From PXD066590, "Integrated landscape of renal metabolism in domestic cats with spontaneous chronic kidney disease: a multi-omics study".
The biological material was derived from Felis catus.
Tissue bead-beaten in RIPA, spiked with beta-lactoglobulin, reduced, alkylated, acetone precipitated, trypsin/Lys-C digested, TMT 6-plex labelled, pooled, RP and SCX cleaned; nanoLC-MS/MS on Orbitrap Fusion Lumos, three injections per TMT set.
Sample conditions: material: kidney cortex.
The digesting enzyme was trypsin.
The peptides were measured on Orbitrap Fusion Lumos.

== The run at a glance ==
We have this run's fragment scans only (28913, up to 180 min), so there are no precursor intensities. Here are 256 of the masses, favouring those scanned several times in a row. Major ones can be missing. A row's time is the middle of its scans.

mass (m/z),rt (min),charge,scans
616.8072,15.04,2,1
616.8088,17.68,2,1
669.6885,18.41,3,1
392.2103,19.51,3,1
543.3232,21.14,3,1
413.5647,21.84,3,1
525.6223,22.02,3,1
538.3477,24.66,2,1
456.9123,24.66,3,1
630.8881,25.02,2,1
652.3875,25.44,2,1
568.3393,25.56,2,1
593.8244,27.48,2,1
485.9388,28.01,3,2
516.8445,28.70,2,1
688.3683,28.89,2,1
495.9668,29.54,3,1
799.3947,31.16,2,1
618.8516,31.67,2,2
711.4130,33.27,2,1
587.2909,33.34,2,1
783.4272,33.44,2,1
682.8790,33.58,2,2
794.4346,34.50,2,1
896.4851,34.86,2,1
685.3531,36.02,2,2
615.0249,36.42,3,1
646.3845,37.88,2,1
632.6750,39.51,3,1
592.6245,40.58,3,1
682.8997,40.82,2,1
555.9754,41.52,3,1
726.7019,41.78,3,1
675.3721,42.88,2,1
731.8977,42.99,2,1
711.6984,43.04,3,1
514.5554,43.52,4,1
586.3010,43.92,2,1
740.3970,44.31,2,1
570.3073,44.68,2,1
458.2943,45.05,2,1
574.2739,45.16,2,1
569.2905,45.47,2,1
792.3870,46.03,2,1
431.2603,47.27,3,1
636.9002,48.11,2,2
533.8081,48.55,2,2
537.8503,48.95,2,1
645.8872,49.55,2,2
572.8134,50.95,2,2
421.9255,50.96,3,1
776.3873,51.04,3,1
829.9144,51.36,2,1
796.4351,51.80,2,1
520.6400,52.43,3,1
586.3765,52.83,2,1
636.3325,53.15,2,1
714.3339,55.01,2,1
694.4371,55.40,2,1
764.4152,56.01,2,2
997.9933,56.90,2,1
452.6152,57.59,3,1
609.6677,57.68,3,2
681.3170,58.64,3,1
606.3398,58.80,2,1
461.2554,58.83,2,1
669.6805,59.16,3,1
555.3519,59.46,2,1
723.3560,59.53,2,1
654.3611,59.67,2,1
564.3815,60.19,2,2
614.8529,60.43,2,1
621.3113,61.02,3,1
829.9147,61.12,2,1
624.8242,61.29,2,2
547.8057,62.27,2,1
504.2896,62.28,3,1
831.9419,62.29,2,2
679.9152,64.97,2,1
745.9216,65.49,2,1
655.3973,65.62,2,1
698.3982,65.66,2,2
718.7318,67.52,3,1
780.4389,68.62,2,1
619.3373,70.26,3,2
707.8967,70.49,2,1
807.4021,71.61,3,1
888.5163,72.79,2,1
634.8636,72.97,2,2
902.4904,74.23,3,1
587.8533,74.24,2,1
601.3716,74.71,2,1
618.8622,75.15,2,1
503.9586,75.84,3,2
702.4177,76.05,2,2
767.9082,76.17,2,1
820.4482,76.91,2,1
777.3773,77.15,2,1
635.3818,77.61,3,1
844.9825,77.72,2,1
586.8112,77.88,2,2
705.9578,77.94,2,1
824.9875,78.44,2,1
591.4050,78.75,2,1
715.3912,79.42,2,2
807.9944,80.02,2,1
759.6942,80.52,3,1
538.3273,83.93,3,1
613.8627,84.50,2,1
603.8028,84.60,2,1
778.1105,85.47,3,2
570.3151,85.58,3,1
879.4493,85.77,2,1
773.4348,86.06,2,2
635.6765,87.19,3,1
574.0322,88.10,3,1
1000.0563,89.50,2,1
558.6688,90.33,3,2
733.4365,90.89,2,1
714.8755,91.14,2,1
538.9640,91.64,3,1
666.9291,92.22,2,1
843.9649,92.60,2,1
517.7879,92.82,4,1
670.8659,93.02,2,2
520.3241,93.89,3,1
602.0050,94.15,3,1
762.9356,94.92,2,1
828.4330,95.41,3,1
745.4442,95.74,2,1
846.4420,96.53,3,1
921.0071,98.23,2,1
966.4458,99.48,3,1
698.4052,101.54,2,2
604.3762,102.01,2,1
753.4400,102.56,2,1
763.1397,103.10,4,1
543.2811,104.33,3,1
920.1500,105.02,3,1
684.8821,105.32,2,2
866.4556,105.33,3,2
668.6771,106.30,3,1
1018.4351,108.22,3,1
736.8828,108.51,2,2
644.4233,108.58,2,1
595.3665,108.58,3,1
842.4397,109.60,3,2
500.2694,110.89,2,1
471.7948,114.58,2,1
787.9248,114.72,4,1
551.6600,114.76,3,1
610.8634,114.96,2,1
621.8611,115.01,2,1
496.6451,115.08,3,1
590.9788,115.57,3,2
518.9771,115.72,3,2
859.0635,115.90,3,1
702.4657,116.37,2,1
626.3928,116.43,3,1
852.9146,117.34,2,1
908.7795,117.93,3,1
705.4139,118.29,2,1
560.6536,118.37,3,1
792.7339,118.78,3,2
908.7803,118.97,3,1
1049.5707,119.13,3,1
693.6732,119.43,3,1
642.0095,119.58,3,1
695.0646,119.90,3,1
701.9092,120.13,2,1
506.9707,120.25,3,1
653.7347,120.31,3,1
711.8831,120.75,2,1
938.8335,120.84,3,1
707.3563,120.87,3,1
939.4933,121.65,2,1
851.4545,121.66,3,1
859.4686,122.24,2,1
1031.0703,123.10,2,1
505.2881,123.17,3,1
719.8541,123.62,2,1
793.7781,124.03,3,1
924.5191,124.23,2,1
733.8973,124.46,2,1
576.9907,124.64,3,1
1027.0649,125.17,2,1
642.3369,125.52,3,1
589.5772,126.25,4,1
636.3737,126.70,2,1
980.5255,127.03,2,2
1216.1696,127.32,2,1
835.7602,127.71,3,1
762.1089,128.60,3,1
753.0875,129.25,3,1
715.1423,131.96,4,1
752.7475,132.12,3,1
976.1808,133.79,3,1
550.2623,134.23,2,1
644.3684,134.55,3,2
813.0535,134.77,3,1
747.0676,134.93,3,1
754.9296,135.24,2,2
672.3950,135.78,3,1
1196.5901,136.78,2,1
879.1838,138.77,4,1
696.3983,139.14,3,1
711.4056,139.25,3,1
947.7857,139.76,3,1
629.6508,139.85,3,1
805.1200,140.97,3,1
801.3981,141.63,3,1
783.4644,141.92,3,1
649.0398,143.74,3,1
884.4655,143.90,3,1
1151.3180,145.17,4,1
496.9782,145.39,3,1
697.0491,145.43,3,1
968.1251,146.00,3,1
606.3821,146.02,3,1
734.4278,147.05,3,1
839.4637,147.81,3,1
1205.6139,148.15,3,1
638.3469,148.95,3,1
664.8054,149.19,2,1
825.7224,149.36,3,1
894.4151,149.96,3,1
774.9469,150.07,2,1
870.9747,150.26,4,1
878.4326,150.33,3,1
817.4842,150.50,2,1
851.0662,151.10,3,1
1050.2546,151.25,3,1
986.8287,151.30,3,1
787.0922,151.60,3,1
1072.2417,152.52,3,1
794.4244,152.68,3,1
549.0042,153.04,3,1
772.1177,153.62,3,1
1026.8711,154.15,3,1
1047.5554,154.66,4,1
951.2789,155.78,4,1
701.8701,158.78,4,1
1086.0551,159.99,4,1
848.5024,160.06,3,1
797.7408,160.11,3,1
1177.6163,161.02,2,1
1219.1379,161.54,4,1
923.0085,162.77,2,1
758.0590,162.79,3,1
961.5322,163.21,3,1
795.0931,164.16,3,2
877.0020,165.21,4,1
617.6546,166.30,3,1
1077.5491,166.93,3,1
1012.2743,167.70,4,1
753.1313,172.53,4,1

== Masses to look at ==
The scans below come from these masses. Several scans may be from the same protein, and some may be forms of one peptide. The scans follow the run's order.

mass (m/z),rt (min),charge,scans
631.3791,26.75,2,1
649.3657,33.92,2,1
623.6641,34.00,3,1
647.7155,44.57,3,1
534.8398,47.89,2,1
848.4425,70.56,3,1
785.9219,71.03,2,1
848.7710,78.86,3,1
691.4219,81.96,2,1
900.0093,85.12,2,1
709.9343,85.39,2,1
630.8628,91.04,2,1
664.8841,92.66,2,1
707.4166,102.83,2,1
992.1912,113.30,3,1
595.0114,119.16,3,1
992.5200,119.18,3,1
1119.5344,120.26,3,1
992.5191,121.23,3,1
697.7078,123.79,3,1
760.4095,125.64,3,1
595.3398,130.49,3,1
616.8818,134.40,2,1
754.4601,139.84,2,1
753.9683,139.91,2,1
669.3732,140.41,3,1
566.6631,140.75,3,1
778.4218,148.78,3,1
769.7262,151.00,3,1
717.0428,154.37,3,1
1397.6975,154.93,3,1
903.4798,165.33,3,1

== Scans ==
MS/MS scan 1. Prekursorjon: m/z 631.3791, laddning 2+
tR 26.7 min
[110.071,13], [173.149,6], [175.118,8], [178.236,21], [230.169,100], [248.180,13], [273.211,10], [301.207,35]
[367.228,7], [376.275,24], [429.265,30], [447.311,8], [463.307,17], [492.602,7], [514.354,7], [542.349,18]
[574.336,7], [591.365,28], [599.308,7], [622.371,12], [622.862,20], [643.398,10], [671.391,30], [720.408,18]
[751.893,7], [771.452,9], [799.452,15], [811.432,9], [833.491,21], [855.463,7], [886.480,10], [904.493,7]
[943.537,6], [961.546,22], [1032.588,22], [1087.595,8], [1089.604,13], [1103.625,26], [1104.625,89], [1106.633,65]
What it could be:
- [TMT6plex]-AQLEQSK[TMT6plex] - confident, 99%
Protein: Spectrin beta chain (SPTB, A0ABI8ABE0)
Explained peaks: 230.169 whole tag, 273.211 a1, 301.207 b1, 376.275 y1, 429.265 b2, 463.307 y2, 514.354 a3, 542.349 b3, 574.336 y3-NH3, 591.365 y3, 622.371 prec-H2O²⁺, 622.862 prec-NH3²⁺, 643.398 a4, 671.391 b4, 720.408 y4, 771.452 a5, 799.452 b5, 833.491 y5, 886.480 b6, 943.537 y6-H2O, 961.546 y6

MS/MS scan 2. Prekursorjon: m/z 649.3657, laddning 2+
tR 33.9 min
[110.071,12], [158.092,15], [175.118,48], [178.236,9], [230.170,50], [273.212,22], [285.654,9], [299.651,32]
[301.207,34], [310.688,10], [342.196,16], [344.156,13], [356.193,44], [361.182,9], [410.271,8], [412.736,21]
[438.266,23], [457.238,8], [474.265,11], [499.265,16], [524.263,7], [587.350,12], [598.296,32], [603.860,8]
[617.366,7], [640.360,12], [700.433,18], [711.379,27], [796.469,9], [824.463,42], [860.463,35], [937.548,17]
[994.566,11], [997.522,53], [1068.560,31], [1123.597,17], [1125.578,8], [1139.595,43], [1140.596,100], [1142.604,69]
What it could be:
- [TMT6plex]-AHC[Carbamidomethyl]LLLGER - confident, 99%
Protein: Nicotinate-nucleotide pyrophosphorylase [carboxylating] (QPRT, A0ABI8AAB2)
Explained peaks: 110.071 imm(H), 158.092 y1-NH3, 175.118 y1, 230.170 whole tag, 273.212 a1, 301.207 b1, 344.156 y3-NH3, 356.193 b4²⁺, 361.182 y3, 410.271 a2, 412.736 b5²⁺, 438.266 b2, 457.238 y4-NH3, 474.265 y4, 499.265 y8²⁺, 524.263 HC[Carbamidomethyl]LL internal, 587.350 y5, 598.296 b3, 640.360 prec-H2O²⁺, 700.433 y6, 711.379 b4, 796.469 a5, 824.463 b5, 860.463 y7, 937.548 b6, 994.566 b7, 997.522 y8

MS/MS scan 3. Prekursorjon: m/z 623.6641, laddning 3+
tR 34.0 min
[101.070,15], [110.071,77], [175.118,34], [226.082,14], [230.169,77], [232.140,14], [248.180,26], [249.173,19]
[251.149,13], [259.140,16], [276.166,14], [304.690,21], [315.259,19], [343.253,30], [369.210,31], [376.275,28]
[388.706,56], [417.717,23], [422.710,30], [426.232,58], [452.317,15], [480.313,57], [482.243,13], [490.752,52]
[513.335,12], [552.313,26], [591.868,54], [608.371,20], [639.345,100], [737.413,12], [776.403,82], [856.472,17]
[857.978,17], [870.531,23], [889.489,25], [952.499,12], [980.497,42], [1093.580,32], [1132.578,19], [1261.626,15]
What it could be:
- [TMT6plex]-IHQENELHSYLTR - confident, 99%
Protein: E3 ubiquitin-protein ligase CHIP (STUB1, A0ABI7WL20)
Explained peaks: 101.070 imm(Q), 110.071 imm(H), 175.118 y1, 230.169 whole tag, 251.149 LH internal, 259.140 y2-NH3, 276.166 y2, 304.690 b3²⁺, 315.259 a1, 343.253 b1, 369.210 b4²⁺, 388.706 y6²⁺, 417.717 b5-NH3²⁺, 426.232 b5²⁺, 452.317 a2, 480.313 b2, 482.243 b6-NH3²⁺, 490.752 b6²⁺, 552.313 y4, 608.371 b3, 639.345 y5, 737.413 b4, 776.403 y6, 889.489 y7, 952.499 a6, 980.497 b6, 1093.580 b7, 1132.578 y9, 1261.626 y10

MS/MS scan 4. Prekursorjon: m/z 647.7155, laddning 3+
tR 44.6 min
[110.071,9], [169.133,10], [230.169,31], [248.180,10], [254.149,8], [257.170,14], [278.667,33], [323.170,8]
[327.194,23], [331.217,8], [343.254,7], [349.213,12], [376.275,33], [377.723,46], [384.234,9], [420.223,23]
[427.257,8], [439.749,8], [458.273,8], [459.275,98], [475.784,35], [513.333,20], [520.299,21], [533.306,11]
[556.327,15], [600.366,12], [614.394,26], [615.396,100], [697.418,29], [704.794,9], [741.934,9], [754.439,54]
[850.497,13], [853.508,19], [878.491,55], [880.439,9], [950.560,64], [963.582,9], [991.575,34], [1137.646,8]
What it could be:
- [TMT6plex]-TQPPPQLPVGPSHK[TMT6plex] - confident, 99%
Protein: NADH dehydrogenase [ubiquinone] 1 alpha subcomplex subunit 7 (A0ABI8ASG2)
Explained peaks: 110.071 imm(H), 230.169 whole tag, 254.149 PVG internal, 257.170 y2²⁺, 323.170 QPP internal, 331.217 b1, 349.213 y4²⁺, 376.275 y1, 377.723 y5²⁺, 420.223 QPPP internal, 427.257 y6²⁺, 459.275 b2, 475.784 y7²⁺, 513.333 y2, 533.306 PPPQL internal, 556.327 b3, 600.366 y3, 697.418 y4, 741.934 y12²⁺, 754.439 y5, 850.497 a6, 853.508 y6, 878.491 b6, 950.560 y7, 963.582 a7, 991.575 b7

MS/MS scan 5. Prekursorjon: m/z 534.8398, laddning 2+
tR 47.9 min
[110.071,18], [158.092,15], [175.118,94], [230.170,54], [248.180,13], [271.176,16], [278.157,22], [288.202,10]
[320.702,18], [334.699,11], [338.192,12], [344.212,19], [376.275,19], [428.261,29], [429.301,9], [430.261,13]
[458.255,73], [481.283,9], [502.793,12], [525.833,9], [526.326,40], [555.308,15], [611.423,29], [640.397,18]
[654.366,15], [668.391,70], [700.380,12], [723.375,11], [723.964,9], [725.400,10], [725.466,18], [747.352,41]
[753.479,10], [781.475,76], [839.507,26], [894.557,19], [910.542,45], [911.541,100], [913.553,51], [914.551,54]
What it could be:
- [TMT6plex]-NNPILLR - confident, 99%
Protein: Folate hydrolase 1 (FOLH1, A0ABI7Y0K5)
Explained peaks: 158.092 y1-NH3, 175.118 y1, 230.170 whole tag, 271.176 y2-NH3, 288.202 y2, 344.212 b1, 430.261 a2, 458.255 b2, 525.833 prec-H2O²⁺, 526.326 prec-NH3²⁺, 555.308 b3, 611.423 y5, 640.397 a4, 668.391 b4, 725.466 y6, 753.479 a5, 781.475 b5, 894.557 b6

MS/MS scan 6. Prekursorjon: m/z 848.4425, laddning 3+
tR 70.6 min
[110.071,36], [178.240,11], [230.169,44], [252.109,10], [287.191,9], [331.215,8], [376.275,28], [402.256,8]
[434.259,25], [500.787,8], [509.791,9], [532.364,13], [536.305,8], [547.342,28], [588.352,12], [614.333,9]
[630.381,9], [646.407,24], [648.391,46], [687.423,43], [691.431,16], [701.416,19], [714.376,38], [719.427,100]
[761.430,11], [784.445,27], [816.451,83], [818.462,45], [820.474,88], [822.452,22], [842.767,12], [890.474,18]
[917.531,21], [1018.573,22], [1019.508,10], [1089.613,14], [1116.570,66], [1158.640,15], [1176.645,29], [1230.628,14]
What it could be:
- [TMT6plex]-STIGVMVTASHNPEEDNGVK[TMT6plex] - confident, 99%
Protein: Phosphoacetylglucosamine mutase (PGM3, A0ABI7XB34)
Explained peaks: 110.071 imm(H), 230.169 whole tag, 252.109 HN internal, 376.275 y1, 532.364 y3, 588.352 b4, 646.407 y4, 687.423 b5, 714.376 b12²⁺, 761.430 y5, 818.462 b6, 842.767 prec-NH3³⁺, 890.474 y6, 917.531 b7, 1018.573 b8, 1019.508 y7, 1089.613 b9, 1116.570 y8, 1158.640 b10-H2O, 1176.645 b10

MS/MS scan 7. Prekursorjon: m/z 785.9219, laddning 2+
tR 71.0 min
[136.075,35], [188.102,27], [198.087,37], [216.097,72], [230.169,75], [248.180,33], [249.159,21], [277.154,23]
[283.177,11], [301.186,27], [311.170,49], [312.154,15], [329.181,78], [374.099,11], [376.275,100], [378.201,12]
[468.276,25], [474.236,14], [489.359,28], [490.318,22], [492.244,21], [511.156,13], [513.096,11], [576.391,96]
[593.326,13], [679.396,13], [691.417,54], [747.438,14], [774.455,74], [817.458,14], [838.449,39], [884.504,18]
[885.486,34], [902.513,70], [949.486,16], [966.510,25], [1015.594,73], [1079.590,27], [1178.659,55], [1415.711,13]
What it could be:
- NTLYLQM[Oxidation]DSLK[TMT6plex] - confident, 99%
Protein: Ig-like domain-containing protein (A0ABI7Y1J8) (or a close relative)
Explained peaks: 136.075 imm(Y), 188.102 a2, 198.087 b2-H2O, 216.097 b2, 230.169 whole tag, 249.159 LY-CO internal, 277.154 LY internal, 301.186 a3, 311.170 b3-H2O, 312.154 b3-NH3, 329.181 b3, 376.275 y1, 378.201 TLY internal, 474.236 b4-H2O, 489.359 y2, 492.244 b4, 576.391 y3, 691.417 y4, 774.455 y5-CH4SO, 838.449 y5, 902.513 y6-CH4SO, 949.486 y6-NH3, 966.510 y6, 1015.594 y7-CH4SO, 1079.590 y7, 1178.659 y8-CH4SO

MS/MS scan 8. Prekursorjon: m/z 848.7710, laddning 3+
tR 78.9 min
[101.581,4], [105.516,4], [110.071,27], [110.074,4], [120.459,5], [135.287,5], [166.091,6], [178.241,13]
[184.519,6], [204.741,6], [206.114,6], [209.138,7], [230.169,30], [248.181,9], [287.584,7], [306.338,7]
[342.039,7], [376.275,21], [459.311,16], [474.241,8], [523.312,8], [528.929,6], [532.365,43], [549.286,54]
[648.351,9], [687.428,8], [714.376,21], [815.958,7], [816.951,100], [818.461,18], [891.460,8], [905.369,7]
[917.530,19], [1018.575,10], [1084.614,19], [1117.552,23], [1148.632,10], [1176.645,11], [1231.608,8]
Relative to scan 6, this peptide measures about 0.99 Da heavier. Shared peaks include that scan's b5, b6, b7, b8, b10, b12²⁺, y1 and y3. Shifted by that mass: that scan's y6 to 891.460, y8 to 1117.552.
What it could be:
- [TMT6plex]-STIGVMVTASHNPEEDN[Deamidated]GVK[TMT6plex] - confident, 98%
Protein: Phosphoacetylglucosamine mutase (PGM3, A0ABI7XB34)
Explained peaks: 110.071 imm(H), 230.169 whole tag, 376.275 y1, 532.365 y3, 648.351 b11-H2O²⁺, 687.428 b5, 714.376 b12²⁺, 818.461 b6, 891.460 y6, 917.530 b7, 1018.575 b8, 1117.552 y8, 1176.645 b10

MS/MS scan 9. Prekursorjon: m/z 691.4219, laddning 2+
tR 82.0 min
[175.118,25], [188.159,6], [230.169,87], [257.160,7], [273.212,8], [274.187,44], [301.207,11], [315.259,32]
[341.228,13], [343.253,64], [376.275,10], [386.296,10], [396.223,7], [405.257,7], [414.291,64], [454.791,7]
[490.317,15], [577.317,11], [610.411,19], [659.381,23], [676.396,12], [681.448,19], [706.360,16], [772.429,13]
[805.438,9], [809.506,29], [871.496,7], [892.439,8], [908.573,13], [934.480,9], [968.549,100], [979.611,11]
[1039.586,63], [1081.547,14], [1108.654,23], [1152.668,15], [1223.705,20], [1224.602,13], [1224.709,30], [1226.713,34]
What it could be:
- [TMT6plex]-LAPVAQVAEVR - confident, 99%
Protein: Nicotinate-nucleotide pyrophosphorylase [carboxylating] (QPRT, A0ABI8AAB2)
Explained peaks: 175.118 y1, 230.169 whole tag, 257.160 y2-NH3, 274.187 y2, 315.259 a1, 343.253 b1, 386.296 a2, 396.223 PVAQ internal, 414.291 b2, 610.411 b4, 681.448 b5, 772.429 y7, 809.506 b6, 871.496 y8, 908.573 b7, 968.549 y9, 979.611 b8, 1039.586 y10, 1108.654 b9

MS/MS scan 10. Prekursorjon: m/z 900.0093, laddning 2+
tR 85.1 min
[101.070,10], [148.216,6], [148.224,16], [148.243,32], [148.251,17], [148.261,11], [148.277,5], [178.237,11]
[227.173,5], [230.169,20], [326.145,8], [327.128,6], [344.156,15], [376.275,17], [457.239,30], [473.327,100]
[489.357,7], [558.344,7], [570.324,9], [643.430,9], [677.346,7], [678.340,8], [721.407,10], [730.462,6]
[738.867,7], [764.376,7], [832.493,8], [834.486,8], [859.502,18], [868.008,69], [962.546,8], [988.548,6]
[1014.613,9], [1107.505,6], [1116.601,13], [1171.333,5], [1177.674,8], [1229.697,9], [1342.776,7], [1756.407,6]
What it could be:
- [TMT6plex]-NTLYLQM[Oxidation]NSLK[TMT6plex] - fairly confident, 90%
Protein: Ig-like domain-containing protein (A0ABI7Y1J8)
Explained peaks: 101.070 imm(Q), 230.169 whole tag, 376.275 y1, 489.357 y2, 558.344 b3, 721.407 b4, 834.486 b5, 868.008 prec-CH4SO²⁺, 962.546 b6, 1014.613 y7-CH4SO, 1177.674 y8-CH4SO

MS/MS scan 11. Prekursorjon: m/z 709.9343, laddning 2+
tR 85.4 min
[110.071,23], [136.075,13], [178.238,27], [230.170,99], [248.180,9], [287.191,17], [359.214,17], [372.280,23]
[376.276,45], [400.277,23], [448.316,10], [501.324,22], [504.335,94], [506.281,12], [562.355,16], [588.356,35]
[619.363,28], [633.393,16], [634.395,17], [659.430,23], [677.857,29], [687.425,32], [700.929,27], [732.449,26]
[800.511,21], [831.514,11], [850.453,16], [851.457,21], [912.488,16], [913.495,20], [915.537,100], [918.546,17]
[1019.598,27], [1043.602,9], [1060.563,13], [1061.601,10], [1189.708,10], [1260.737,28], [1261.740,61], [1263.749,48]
What it could be:
- [TMT6plex]-LSTVIGDQK[TMT6plex] - doubtful, 20%
- [TMT6plex]-LSTVGIDQK[TMT6plex] - doubtful, 10%
Protein: SH3 domain-containing protein (SH3TC2, A0ABI7ZLL1), if the peptide is right
Explained peaks (best match): 230.170 whole tag, 376.276 y1, 504.335 y2, 619.363 y3, 700.929 prec-H2O²⁺, 800.511 b6, 915.537 b7, 1043.602 b8

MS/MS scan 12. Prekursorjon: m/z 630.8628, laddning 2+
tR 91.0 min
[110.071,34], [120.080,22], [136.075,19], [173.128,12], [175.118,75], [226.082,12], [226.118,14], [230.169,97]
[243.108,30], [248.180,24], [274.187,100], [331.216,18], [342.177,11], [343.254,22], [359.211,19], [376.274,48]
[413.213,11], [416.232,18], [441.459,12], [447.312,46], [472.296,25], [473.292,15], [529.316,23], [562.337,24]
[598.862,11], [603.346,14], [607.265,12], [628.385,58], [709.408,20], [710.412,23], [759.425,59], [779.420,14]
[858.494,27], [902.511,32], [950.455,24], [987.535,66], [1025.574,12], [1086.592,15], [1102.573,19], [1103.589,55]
What it could be:
- [TMT6plex]-EGLVMVEVR - confident, 99%
Protein: Staphylococcal nuclease domain-containing protein (SND1, A0ABI7WSD9)
Explained peaks: 175.118 y1, 230.169 whole tag, 274.187 y2, 331.216 a1, 359.211 b1, 416.232 b2, 529.316 b3, 628.385 b4, 759.425 b5, 858.494 b6, 902.511 y8, 987.535 b7

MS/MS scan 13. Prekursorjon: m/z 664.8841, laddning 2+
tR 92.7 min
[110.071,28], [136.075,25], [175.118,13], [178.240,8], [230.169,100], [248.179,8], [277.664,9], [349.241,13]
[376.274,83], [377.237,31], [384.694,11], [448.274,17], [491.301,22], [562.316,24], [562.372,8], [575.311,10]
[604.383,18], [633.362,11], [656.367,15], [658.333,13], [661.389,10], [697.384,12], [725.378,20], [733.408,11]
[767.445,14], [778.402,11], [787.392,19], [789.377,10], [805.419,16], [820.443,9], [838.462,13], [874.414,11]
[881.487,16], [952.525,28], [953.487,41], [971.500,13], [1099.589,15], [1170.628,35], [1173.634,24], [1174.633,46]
What it could be:
- [TMT6plex]-FANYIDK[TMT6plex] - confident, 99%
Protein: Vimentin (VIM, A0ABI7YXG4)
Explained peaks: 136.075 imm(Y), 230.169 whole tag, 349.241 a1, 376.274 y1, 377.237 b1, 448.274 b2, 491.301 y2, 562.316 b3, 604.383 y3, 656.367 prec-NH3²⁺, 697.384 a4, 725.378 b4, 767.445 y4, 820.443 b5-H2O, 838.462 b5, 881.487 y5, 952.525 y6, 953.487 b6

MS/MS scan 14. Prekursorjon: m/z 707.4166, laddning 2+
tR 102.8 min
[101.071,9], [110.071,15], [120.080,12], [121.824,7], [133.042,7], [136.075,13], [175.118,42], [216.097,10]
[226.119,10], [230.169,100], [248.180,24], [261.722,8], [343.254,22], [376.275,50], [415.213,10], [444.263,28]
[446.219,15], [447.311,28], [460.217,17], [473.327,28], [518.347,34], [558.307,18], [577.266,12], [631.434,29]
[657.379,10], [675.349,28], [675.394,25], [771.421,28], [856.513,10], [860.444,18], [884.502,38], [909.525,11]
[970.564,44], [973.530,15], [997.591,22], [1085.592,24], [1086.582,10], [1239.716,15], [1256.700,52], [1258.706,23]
What it could be:
- [TMT6plex]-VDNVNIIIER - confident, 99%
Protein: Spectrin beta chain (SPTB, A0ABI8ABE0)
Explained peaks: 175.118 y1, 230.169 whole tag, 444.263 b2, 558.307 b3, 657.379 b4, 771.421 b5, 856.513 y7, 884.502 b6, 970.564 y8, 997.591 b7, 1085.592 y9, 1239.716 b9

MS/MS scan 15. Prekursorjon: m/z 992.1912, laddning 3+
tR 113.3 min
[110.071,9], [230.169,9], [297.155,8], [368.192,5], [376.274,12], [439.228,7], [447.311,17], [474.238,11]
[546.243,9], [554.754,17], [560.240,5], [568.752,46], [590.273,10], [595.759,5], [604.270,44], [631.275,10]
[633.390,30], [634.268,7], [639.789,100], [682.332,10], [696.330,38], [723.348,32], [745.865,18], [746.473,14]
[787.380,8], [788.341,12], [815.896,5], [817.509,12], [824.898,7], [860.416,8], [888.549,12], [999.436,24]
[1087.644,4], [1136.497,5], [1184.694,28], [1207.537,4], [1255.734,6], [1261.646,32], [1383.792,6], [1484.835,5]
What it could be:
- [TMT6plex]-EDC[Carbamidomethyl]PGPNHAALVTGAAPAQAALWAK[TMT6plex] - confident, 99%
Protein: Nicotinate-nucleotide pyrophosphorylase [carboxylating] (QPRT, A0ABI8AAB2)
Explained peaks: 110.071 imm(H), 230.169 whole tag, 297.155 PAQ internal, 368.192 APAQ internal, 376.274 y1, 439.228 PAQAA internal, 447.311 y2, 474.238 b2, 560.240 b8-NH3²⁺, 568.752 b8²⁺, 595.759 b9-NH3²⁺, 604.270 b9²⁺, 631.275 b10-NH3²⁺, 633.390 y3, 634.268 b3, 639.789 b10²⁺, 696.330 b11²⁺, 745.865 b12²⁺, 746.473 y4, 787.380 b13-H2O²⁺, 788.341 b5, 815.896 b14-H2O²⁺, 817.509 y5, 824.898 b14²⁺, 860.416 b15²⁺, 888.549 y6, 999.436 b7, 1087.644 y8, 1136.497 b8, 1184.694 y9, 1207.537 b9, 1255.734 y10, 1383.792 y12, 1484.835 y13

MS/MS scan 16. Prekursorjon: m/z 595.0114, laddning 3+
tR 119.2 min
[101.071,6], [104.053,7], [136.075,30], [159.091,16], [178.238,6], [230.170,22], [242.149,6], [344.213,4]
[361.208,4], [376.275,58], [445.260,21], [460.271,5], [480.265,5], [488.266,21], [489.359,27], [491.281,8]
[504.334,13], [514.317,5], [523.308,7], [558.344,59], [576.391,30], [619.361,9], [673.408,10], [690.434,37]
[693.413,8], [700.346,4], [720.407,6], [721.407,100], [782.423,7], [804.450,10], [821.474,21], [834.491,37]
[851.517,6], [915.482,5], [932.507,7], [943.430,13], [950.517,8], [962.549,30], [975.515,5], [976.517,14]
Against scan 10, the neutral mass is about 15.99 Da lighter. Shared peaks include scan 10's b3, b4, b5, b6, y1 and y2.
What it could be:
- [TMT6plex]-NTLYLQMNSLK[TMT6plex] - confident, 98%
Protein: Ig-like domain-containing protein (A0ABI7Y1J8)
Explained peaks: 101.071 imm(Q), 104.053 imm(M), 136.075 imm(Y), 230.170 whole tag, 242.149 LQ internal, 344.213 b1, 376.275 y1, 445.260 b2, 489.359 y2, 558.344 b3, 576.391 y3, 673.408 y4-NH3, 690.434 y4, 693.413 a4, 720.407 y10²⁺, 721.407 b4, 804.450 y5-NH3, 821.474 y5, 834.491 b5, 932.507 y6-NH3, 962.549 b6

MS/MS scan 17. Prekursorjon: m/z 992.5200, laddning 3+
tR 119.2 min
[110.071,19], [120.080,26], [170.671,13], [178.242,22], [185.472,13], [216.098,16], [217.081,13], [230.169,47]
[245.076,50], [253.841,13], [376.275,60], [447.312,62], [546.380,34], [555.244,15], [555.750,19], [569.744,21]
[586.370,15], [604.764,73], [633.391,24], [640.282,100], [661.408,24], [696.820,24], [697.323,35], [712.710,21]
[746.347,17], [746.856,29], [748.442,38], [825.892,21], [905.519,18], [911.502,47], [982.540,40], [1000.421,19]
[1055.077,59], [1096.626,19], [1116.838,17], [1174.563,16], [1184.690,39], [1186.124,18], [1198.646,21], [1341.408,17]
Relative to scan 15, the neutral mass is about 0.99 Da heavier. Shared peaks include scan 15's y1, y2, y3 and y9. Shifted by that mass, divided by the ion's charge: scan 15's b7 to 1000.421, b9²⁺ to 604.764, b10²⁺ to 640.282, b11²⁺ to 696.820.
What it could be:
- [TMT6plex]-EDC[Carbamidomethyl]PGPN[Deamidated]HAALVTGAAPAQAALWAK[TMT6plex] - fairly confident, 85%
Protein: Nicotinate-nucleotide pyrophosphorylase [carboxylating] (QPRT, A0ABI8AAB2)
Explained peaks: 110.071 imm(H), 230.169 whole tag, 376.275 y1, 447.312 y2, 604.764 b9²⁺, 633.391 y3, 640.282 b10²⁺, 696.820 b11²⁺, 697.323 b11²⁺+i, 1000.421 b7, 1184.690 y9

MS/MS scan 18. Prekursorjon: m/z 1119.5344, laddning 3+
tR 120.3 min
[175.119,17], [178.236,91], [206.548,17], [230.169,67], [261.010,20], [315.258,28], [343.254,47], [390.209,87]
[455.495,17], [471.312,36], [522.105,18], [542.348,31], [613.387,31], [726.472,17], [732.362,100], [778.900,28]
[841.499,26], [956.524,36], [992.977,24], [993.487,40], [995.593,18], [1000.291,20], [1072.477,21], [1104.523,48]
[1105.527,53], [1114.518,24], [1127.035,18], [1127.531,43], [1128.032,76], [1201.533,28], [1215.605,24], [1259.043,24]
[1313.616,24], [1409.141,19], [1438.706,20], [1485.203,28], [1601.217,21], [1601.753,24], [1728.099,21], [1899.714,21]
What it could be:
- [TMT6plex]-LQAALDDEEAGGRPAMEPGN[Deamidated]GSLDLGGDSAGR - doubtful, 35%
Protein: Uncharacterized protein (HNRNPU, A0ABI7WLZ7), if the peptide is right
Explained peaks: 175.119 y1, 230.169 whole tag, 315.258 a1, 343.254 b1, 390.209 y4, 471.312 b2, 542.348 b3, 613.387 b4, 726.472 b5, 732.362 y8, 841.499 b6, 956.524 b7, 1104.523 y12, 1105.527 y12+i, 1127.035 b20²⁺, 1127.531 b20²⁺+i, 1128.032 b20²⁺+2i, 1201.533 y13-H2O

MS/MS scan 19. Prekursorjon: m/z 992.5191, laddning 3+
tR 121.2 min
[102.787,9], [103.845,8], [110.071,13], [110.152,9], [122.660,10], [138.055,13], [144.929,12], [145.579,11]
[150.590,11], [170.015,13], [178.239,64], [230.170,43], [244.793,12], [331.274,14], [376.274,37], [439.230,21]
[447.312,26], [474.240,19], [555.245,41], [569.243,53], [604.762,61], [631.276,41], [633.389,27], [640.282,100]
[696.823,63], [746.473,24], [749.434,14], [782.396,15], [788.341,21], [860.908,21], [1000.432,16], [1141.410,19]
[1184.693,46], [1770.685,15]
The same precursor as scan 17, but 2 min later. Recurring here: scan 17's b7, b9²⁺, b10²⁺, b11²⁺, y1, y2, y3 and y9.
What it could be:
- [TMT6plex]-EDC[Carbamidomethyl]PGPN[Deamidated]HAALVTGAAPAQAALWAK[TMT6plex] - fairly confident, 95%
Protein: Nicotinate-nucleotide pyrophosphorylase [carboxylating] (QPRT, A0ABI8AAB2)
Explained peaks: 110.071 imm(H), 230.170 whole tag, 376.274 y1, 439.230 PAQAA internal, 447.312 y2, 474.240 b2, 569.243 b8²⁺, 604.762 b9²⁺, 631.276 b10-H2O²⁺, 633.389 y3, 640.282 b10²⁺, 696.823 b11²⁺, 746.473 y4, 788.341 b5, 860.908 b15²⁺, 1000.432 b7, 1184.693 y9

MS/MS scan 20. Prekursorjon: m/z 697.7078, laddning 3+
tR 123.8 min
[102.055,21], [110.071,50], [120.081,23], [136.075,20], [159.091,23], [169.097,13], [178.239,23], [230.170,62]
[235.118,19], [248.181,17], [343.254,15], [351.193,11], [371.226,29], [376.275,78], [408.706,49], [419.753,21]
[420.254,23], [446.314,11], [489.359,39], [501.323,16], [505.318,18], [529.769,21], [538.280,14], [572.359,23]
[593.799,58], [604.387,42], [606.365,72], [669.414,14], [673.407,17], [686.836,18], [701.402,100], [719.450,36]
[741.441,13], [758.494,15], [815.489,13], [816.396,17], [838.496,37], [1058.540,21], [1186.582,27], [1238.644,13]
What it could be:
- [TMT6plex]-READDLEQWITEK[TMT6plex] - confident, 99%
Protein: Spectrin beta chain (SPTB, A0ABI8ABE0)
Explained peaks: 102.055 imm(E), 159.091 imm(W), 230.170 whole tag, 351.193 b4²⁺, 376.275 y1, 408.706 b5²⁺, 505.318 y2, 529.769 b7²⁺, 593.799 b8²⁺, 606.365 y3, 686.836 b9²⁺, 719.450 y4, 816.396 b5, 1058.540 b7, 1186.582 b8

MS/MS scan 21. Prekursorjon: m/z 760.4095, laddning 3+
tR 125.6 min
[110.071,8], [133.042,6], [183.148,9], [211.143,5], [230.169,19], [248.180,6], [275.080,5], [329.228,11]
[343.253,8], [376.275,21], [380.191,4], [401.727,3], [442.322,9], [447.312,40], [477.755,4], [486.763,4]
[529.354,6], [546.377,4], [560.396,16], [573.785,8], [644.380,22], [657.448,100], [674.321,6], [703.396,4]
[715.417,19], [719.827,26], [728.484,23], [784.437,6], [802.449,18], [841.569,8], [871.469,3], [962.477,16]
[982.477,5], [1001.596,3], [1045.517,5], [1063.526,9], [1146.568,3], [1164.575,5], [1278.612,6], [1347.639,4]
What it could be: no reliable match

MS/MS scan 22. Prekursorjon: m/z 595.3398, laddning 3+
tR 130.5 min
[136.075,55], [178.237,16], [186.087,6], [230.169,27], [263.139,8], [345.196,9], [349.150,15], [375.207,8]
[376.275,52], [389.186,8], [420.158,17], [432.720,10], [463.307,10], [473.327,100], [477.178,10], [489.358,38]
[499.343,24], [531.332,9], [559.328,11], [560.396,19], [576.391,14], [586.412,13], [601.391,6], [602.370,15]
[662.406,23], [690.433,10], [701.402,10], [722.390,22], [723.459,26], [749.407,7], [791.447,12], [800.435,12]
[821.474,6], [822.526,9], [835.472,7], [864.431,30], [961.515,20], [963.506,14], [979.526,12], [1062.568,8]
Against scan 16, the neutral mass is about 0.99 Da heavier. Shared peaks include scan 16's y1, y2, y3, y4 and y5. Shifted by that mass: scan 16's b1 to 345.196, b3 to 559.328, b4 to 722.390, b5 to 835.472.
What it could be:
- [TMT6plex]-N[Deamidated]TLYLQMNSLK[TMT6plex] - fairly confident, 85%
- [TMT6plex]-N[Deamidated]TIYLQMNSLK[TMT6plex] - doubtful, 15%
Protein: Ig-like domain-containing protein (A0ABI7Y1J8)
Explained peaks (best match): 136.075 imm(Y), 230.169 whole tag, 345.196 b1, 376.275 y1, 489.358 y2, 531.332 a3, 559.328 b3, 576.391 y3, 690.433 y4, 722.390 b4, 821.474 y5, 835.472 b5

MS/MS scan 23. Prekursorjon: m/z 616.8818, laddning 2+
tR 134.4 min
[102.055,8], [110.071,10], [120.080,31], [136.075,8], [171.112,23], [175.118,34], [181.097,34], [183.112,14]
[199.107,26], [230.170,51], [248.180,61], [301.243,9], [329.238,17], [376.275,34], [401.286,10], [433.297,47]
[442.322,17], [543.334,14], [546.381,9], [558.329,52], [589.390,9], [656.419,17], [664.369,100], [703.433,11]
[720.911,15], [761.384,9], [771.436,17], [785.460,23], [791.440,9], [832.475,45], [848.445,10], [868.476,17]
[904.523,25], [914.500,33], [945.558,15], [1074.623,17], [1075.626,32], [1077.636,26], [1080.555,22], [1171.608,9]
What it could be:
- [TMT6plex]-VLFNEILR - confident, 99%
Protein: PX domain-containing protein (HS1BP3, A0ABI7X2Y6)
Explained peaks: 102.055 imm(E), 120.080 imm(F), 175.118 y1, 230.170 whole tag, 301.243 a1, 329.238 b1, 401.286 y3, 442.322 b2, 589.390 b3, 703.433 b4, 791.440 y6, 832.475 b5, 904.523 y7, 945.558 b6

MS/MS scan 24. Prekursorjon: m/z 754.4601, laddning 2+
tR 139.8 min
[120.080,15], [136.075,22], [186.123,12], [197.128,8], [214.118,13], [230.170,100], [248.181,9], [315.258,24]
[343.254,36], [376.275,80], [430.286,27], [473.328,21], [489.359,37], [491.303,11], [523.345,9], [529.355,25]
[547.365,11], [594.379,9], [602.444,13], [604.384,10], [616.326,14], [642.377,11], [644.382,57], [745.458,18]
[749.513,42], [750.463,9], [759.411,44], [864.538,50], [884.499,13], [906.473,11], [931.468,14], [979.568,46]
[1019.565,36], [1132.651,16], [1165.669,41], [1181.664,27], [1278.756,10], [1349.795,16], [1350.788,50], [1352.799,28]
What it could be:
- [TMT6plex]-ISVN[Deamidated]DFIIK[TMT6plex] - confident, 99%
Protein: Acetyltransferase component of pyruvate dehydrogenase complex (DLAT, A0ABI7ZC99)
Explained peaks: 120.080 imm(F), 230.170 whole tag, 315.258 a1, 343.254 b1, 376.275 y1, 430.286 b2, 489.359 y2, 529.355 b3, 602.444 y3, 644.382 b4, 745.458 prec-H2O²⁺, 749.513 y4, 759.411 b5, 864.538 y5, 906.473 b6, 979.568 y6, 1019.565 b7, 1132.651 b8, 1165.669 y8

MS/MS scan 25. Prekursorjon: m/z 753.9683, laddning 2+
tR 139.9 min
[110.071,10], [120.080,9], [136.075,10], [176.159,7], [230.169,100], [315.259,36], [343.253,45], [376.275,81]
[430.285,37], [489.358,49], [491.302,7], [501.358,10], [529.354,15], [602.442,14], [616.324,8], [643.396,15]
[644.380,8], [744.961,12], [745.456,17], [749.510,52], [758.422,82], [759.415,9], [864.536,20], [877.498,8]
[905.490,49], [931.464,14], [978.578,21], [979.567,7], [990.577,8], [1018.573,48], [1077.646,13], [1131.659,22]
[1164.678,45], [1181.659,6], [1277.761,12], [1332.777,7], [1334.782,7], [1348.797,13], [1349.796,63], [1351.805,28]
Compared with scan 24, this peptide measures about 0.98 Da lighter. Recurring here: scan 24's b1, b2, b3, y1, y2, y3, y4 and y5. Moved by the same mass: that scan's b4 to 643.396, b5 to 758.422, b6 to 905.490, b7 to 1018.573, b8 to 1131.659.
What it could be:
- [TMT6plex]-ISVNDFIIK[TMT6plex] - confident, 99%
Protein: Acetyltransferase component of pyruvate dehydrogenase complex (DLAT, A0ABI7ZC99)
Explained peaks: 120.080 imm(F), 230.169 whole tag, 315.259 a1, 343.253 b1, 376.275 y1, 430.285 b2, 489.358 y2, 501.358 a3, 529.354 b3, 602.442 y3, 643.396 b4, 744.961 prec-H2O²⁺, 745.456 prec-NH3²⁺, 749.510 y4, 758.422 b5, 864.536 y5, 877.498 a6, 905.490 b6, 978.578 y6, 990.577 a7, 1018.573 b7, 1077.646 y7, 1131.659 b8, 1164.678 y8

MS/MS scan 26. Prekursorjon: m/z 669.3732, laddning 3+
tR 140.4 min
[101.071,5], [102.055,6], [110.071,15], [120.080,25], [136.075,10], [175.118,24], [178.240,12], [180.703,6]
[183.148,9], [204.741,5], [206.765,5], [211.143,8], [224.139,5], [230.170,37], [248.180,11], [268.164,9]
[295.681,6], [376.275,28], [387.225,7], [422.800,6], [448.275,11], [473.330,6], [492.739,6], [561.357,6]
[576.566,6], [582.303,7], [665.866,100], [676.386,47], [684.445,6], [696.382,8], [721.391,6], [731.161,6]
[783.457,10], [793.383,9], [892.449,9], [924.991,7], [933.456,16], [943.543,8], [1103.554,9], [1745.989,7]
What it could be:
- [TMT6plex]-AFIDPLGLPDRPFYR - fairly confident, 90%
Protein: Folate hydrolase 1 (FOLH1, A0ABI7Y0K5)
Explained peaks: 120.080 imm(F), 136.075 imm(Y), 175.118 y1, 183.148 PL-CO internal, 211.143 PL internal, 230.170 whole tag, 268.164 PLG internal, 448.275 b2, 561.357 b3, 582.303 y4, 665.866 y11²⁺, 676.386 b4, 933.456 y7-NH3, 943.543 b7, 1103.554 y9-NH3

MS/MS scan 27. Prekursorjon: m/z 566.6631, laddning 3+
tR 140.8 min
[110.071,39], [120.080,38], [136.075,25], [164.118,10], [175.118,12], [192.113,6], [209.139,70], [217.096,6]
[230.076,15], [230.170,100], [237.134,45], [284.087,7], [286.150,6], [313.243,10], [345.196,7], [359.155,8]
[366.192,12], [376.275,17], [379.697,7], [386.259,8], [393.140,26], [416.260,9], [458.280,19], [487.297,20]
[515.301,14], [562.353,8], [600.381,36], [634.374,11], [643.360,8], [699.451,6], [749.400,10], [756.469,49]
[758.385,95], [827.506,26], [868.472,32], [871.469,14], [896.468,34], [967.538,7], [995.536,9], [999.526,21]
What it could be:
- [TMT6plex]-DLGQDLAGVIAIQR - confident, 99%
Protein: Spectrin beta chain (SPTB, A0ABI8ABE0)
Explained peaks: 175.118 y1, 230.170 whole tag, 286.150 y2-NH3, 345.196 b1, 416.260 y3, 458.280 b2, 487.297 y4, 515.301 b3, 600.381 y5, 643.360 b4, 699.451 y6, 756.469 y7, 758.385 b5, 827.506 y8, 871.469 b6, 999.526 b8

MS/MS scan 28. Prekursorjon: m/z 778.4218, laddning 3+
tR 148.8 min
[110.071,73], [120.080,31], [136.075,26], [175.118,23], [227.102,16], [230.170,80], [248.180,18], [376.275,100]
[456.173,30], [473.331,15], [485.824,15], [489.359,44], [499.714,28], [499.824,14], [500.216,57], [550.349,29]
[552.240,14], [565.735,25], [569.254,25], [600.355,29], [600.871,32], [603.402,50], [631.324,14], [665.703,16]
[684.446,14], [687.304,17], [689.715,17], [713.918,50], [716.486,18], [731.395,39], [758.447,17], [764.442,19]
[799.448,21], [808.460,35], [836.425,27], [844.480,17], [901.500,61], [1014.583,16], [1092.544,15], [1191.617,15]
What it could be:
- [TMT6plex]-ELQMLGLQVQQFQDVATR - confident, 99%
Protein: Spectrin beta chain (SPTB, A0ABI8ABE0)
Explained peaks: 120.080 imm(F), 175.118 y1, 230.170 whole tag, 600.355 b3, 731.395 b4, 836.425 y7, 844.480 b5, 901.500 b6, 1014.583 b7, 1092.544 y9, 1191.617 y10

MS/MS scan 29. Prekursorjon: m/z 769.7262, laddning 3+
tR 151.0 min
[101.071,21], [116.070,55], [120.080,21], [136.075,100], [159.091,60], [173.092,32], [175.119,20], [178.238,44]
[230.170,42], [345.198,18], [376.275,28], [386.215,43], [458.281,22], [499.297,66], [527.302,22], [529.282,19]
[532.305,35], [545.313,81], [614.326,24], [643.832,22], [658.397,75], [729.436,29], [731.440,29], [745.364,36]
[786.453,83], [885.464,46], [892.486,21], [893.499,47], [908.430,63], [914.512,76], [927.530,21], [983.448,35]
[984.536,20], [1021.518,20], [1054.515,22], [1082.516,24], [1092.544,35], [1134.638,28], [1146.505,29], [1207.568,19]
What it could be:
- [TMT6plex]-DLSIQQWDALYMDLPNR - confident, 99%
Protein: Phosphoacetylglucosamine mutase (PGM3, A0ABI7XB34)
Explained peaks: 101.071 imm(Q), 136.075 imm(Y), 159.091 imm(W), 175.119 y1, 230.170 whole tag, 345.198 b1, 386.215 y3, 458.281 b2, 499.297 y4, 527.302 b3-H2O, 545.313 b3, 614.326 y5, 658.397 b4, 745.364 y6, 786.453 b5, 908.430 y7, 914.512 b6, 1021.518 y8, 1092.544 y9, 1207.568 y10

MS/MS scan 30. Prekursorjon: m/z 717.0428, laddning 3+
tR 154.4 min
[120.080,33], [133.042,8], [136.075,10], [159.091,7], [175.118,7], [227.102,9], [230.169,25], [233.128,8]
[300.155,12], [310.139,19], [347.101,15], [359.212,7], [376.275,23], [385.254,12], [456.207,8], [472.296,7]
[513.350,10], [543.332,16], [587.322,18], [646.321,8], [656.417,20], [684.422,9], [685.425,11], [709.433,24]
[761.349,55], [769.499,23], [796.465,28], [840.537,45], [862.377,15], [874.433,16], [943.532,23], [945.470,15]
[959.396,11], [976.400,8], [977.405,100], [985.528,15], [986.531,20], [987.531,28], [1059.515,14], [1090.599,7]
What it could be:
- [TMT6plex]-ATEN[Deamidated]DIANFFSPLNPIR - fairly confident, 95%
Protein: RRM domain-containing protein (HNRNPH3, A0ABI7ZBL6)
Explained peaks: 120.080 imm(F), 175.118 y1, 230.169 whole tag, 300.155 DIA internal, 385.254 y3, 646.321 b4, 709.433 y6, 761.349 b5, 796.465 y7, 874.433 b6, 943.532 y8, 945.470 b7, 1059.515 b8, 1090.599 y9

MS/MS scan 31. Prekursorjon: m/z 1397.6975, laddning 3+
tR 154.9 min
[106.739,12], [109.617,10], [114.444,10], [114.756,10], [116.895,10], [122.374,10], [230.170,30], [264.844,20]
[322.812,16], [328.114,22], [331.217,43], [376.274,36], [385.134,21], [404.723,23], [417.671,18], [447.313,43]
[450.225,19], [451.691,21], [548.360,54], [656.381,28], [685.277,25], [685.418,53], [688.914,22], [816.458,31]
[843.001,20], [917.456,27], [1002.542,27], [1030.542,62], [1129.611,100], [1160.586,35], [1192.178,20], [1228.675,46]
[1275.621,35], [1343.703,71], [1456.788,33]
What it could be:
- [TMT6plex]-TPEVTC[Carbamidomethyl]LVVDLGPDDSDVQITWFVDNTEMHTAK[TMT6plex] - fairly confident, 85%
Protein: a variant or close relative of Ig-like domain-containing protein (A0ABI7Y1J8)
Explained peaks: 230.170 whole tag, 328.114 PDD internal, 331.217 b1, 376.274 y1, 385.134 GPDD internal, 447.313 y2, 548.360 y3, 656.381 b4, 685.418 y4, 816.458 y5, 917.456 b6, 1002.542 a7, 1030.542 b7, 1129.611 b8, 1160.586 y8, 1228.675 b9, 1275.621 y9, 1343.703 b10, 1456.788 b11

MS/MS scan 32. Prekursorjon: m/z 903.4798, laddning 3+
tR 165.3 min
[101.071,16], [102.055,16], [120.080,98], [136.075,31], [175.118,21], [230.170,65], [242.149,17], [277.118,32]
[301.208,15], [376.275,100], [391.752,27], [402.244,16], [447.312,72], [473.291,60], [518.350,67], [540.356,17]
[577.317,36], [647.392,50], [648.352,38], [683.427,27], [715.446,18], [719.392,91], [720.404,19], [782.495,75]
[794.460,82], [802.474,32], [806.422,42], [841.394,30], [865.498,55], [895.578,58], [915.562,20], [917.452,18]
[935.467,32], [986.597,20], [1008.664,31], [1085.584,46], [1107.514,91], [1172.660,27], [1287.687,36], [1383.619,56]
What it could be: no confident match

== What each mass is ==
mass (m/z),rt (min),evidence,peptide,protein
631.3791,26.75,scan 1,[TMT6plex]-AQLEQSK[TMT6plex],SPTB
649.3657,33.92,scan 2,[TMT6plex]-AHC[Carbamidomethyl]LLLGER,QPRT
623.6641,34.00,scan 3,[TMT6plex]-IHQENELHSYLTR,STUB1
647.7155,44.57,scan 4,[TMT6plex]-TQPPPQLPVGPSHK[TMT6plex],NADH dehydrogenase [ubiquinone] 1 alpha subcomplex subunit 7 (A0ABI8ASG2)
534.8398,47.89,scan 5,[TMT6plex]-NNPILLR,FOLH1
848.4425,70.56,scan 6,[TMT6plex]-STIGVMVTASHNPEEDNGVK[TMT6plex],PGM3
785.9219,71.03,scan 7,NTLYLQM[Oxidation]DSLK[TMT6plex],Ig-like domain-containing protein (A0ABI7Y1J8) (or a close relative)
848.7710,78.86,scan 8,[TMT6plex]-STIGVMVTASHNPEEDN[Deamidated]GVK[TMT6plex],PGM3
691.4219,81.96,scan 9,[TMT6plex]-LAPVAQVAEVR,QPRT
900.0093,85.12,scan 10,[TMT6plex]-NTLYLQM[Oxidation]NSLK[TMT6plex],Ig-like domain-containing protein (A0ABI7Y1J8)
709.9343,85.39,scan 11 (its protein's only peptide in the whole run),[TMT6plex]-LSTVIGDQK[TMT6plex] (only a guess),"SH3TC2, if the peptide is right (rests on one peptide)"
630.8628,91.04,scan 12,[TMT6plex]-EGLVMVEVR,SND1
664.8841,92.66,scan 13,[TMT6plex]-FANYIDK[TMT6plex],VIM
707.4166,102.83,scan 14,[TMT6plex]-VDNVNIIIER,SPTB
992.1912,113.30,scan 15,[TMT6plex]-EDC[Carbamidomethyl]PGPNHAALVTGAAPAQAALWAK[TMT6plex],QPRT
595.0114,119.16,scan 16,[TMT6plex]-NTLYLQMNSLK[TMT6plex],Ig-like domain-containing protein (A0ABI7Y1J8)
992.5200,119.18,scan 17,[TMT6plex]-EDC[Carbamidomethyl]PGPN[Deamidated]HAALVTGAAPAQAALWAK[TMT6plex],QPRT
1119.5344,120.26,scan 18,[TMT6plex]-LQAALDDEEAGGRPAMEPGN[Deamidated]GSLDLGGDSAGR (only a guess),"HNRNPU, if the peptide is right"
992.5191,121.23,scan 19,[TMT6plex]-EDC[Carbamidomethyl]PGPN[Deamidated]HAALVTGAAPAQAALWAK[TMT6plex],QPRT
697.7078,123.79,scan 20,[TMT6plex]-READDLEQWITEK[TMT6plex],SPTB
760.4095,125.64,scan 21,unlabelled,-
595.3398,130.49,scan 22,[TMT6plex]-N[Deamidated]TLYLQMNSLK[TMT6plex],Ig-like domain-containing protein (A0ABI7Y1J8)
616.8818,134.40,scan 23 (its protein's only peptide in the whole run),[TMT6plex]-VLFNEILR,HS1BP3 (rests on one peptide)
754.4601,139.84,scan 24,[TMT6plex]-ISVN[Deamidated]DFIIK[TMT6plex],DLAT
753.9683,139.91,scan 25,[TMT6plex]-ISVNDFIIK[TMT6plex],DLAT
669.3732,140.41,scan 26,[TMT6plex]-AFIDPLGLPDRPFYR,FOLH1
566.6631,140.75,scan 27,[TMT6plex]-DLGQDLAGVIAIQR,SPTB
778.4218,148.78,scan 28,[TMT6plex]-ELQMLGLQVQQFQDVATR,SPTB
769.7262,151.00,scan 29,[TMT6plex]-DLSIQQWDALYMDLPNR,PGM3
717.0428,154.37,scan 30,[TMT6plex]-ATEN[Deamidated]DIANFFSPLNPIR,HNRNPH3
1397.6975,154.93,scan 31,[TMT6plex]-TPEVTC[Carbamidomethyl]LVVDLGPDDSDVQITWFVDNTEMHTAK[TMT6plex],a variant or close relative of Ig-like domain-containing protein (A0ABI7Y1J8)
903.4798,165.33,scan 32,unlabelled,-

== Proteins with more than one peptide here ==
- Scans 1, 14, 20, 27 and 28: 5 peptides of Spectrin beta chain (SPTB, A0ABI8ABE0). These scans cover residues 631-637, 982-995, 1697-1709, 1747-1756 and 1844-1861 of its 2326 residues.
- Scans 2, 9, 15, 17 and 19: 3 peptides of Nicotinate-nucleotide pyrophosphorylase [carboxylating] (QPRT, A0ABI8AAB2). These scans cover residues 30-54, 86-96 and 99-107 of its 304 residues.
- Scans 5 and 26: 2 peptides of Folate hydrolase 1 (FOLH1, A0ABI7Y0K5). These scans cover residues 657-663 and 675-689 of its 751 residues.
- Scans 6, 8 and 29: 2 peptides of Phosphoacetylglucosamine mutase (PGM3, A0ABI7XB34). These scans cover residues 55-74 and 435-451 of its 542 residues.
- Scans 7, 10, 16, 22 and 31: 3 peptides of Ig-like domain-containing protein (A0ABI7Y1J8) or of its close relatives.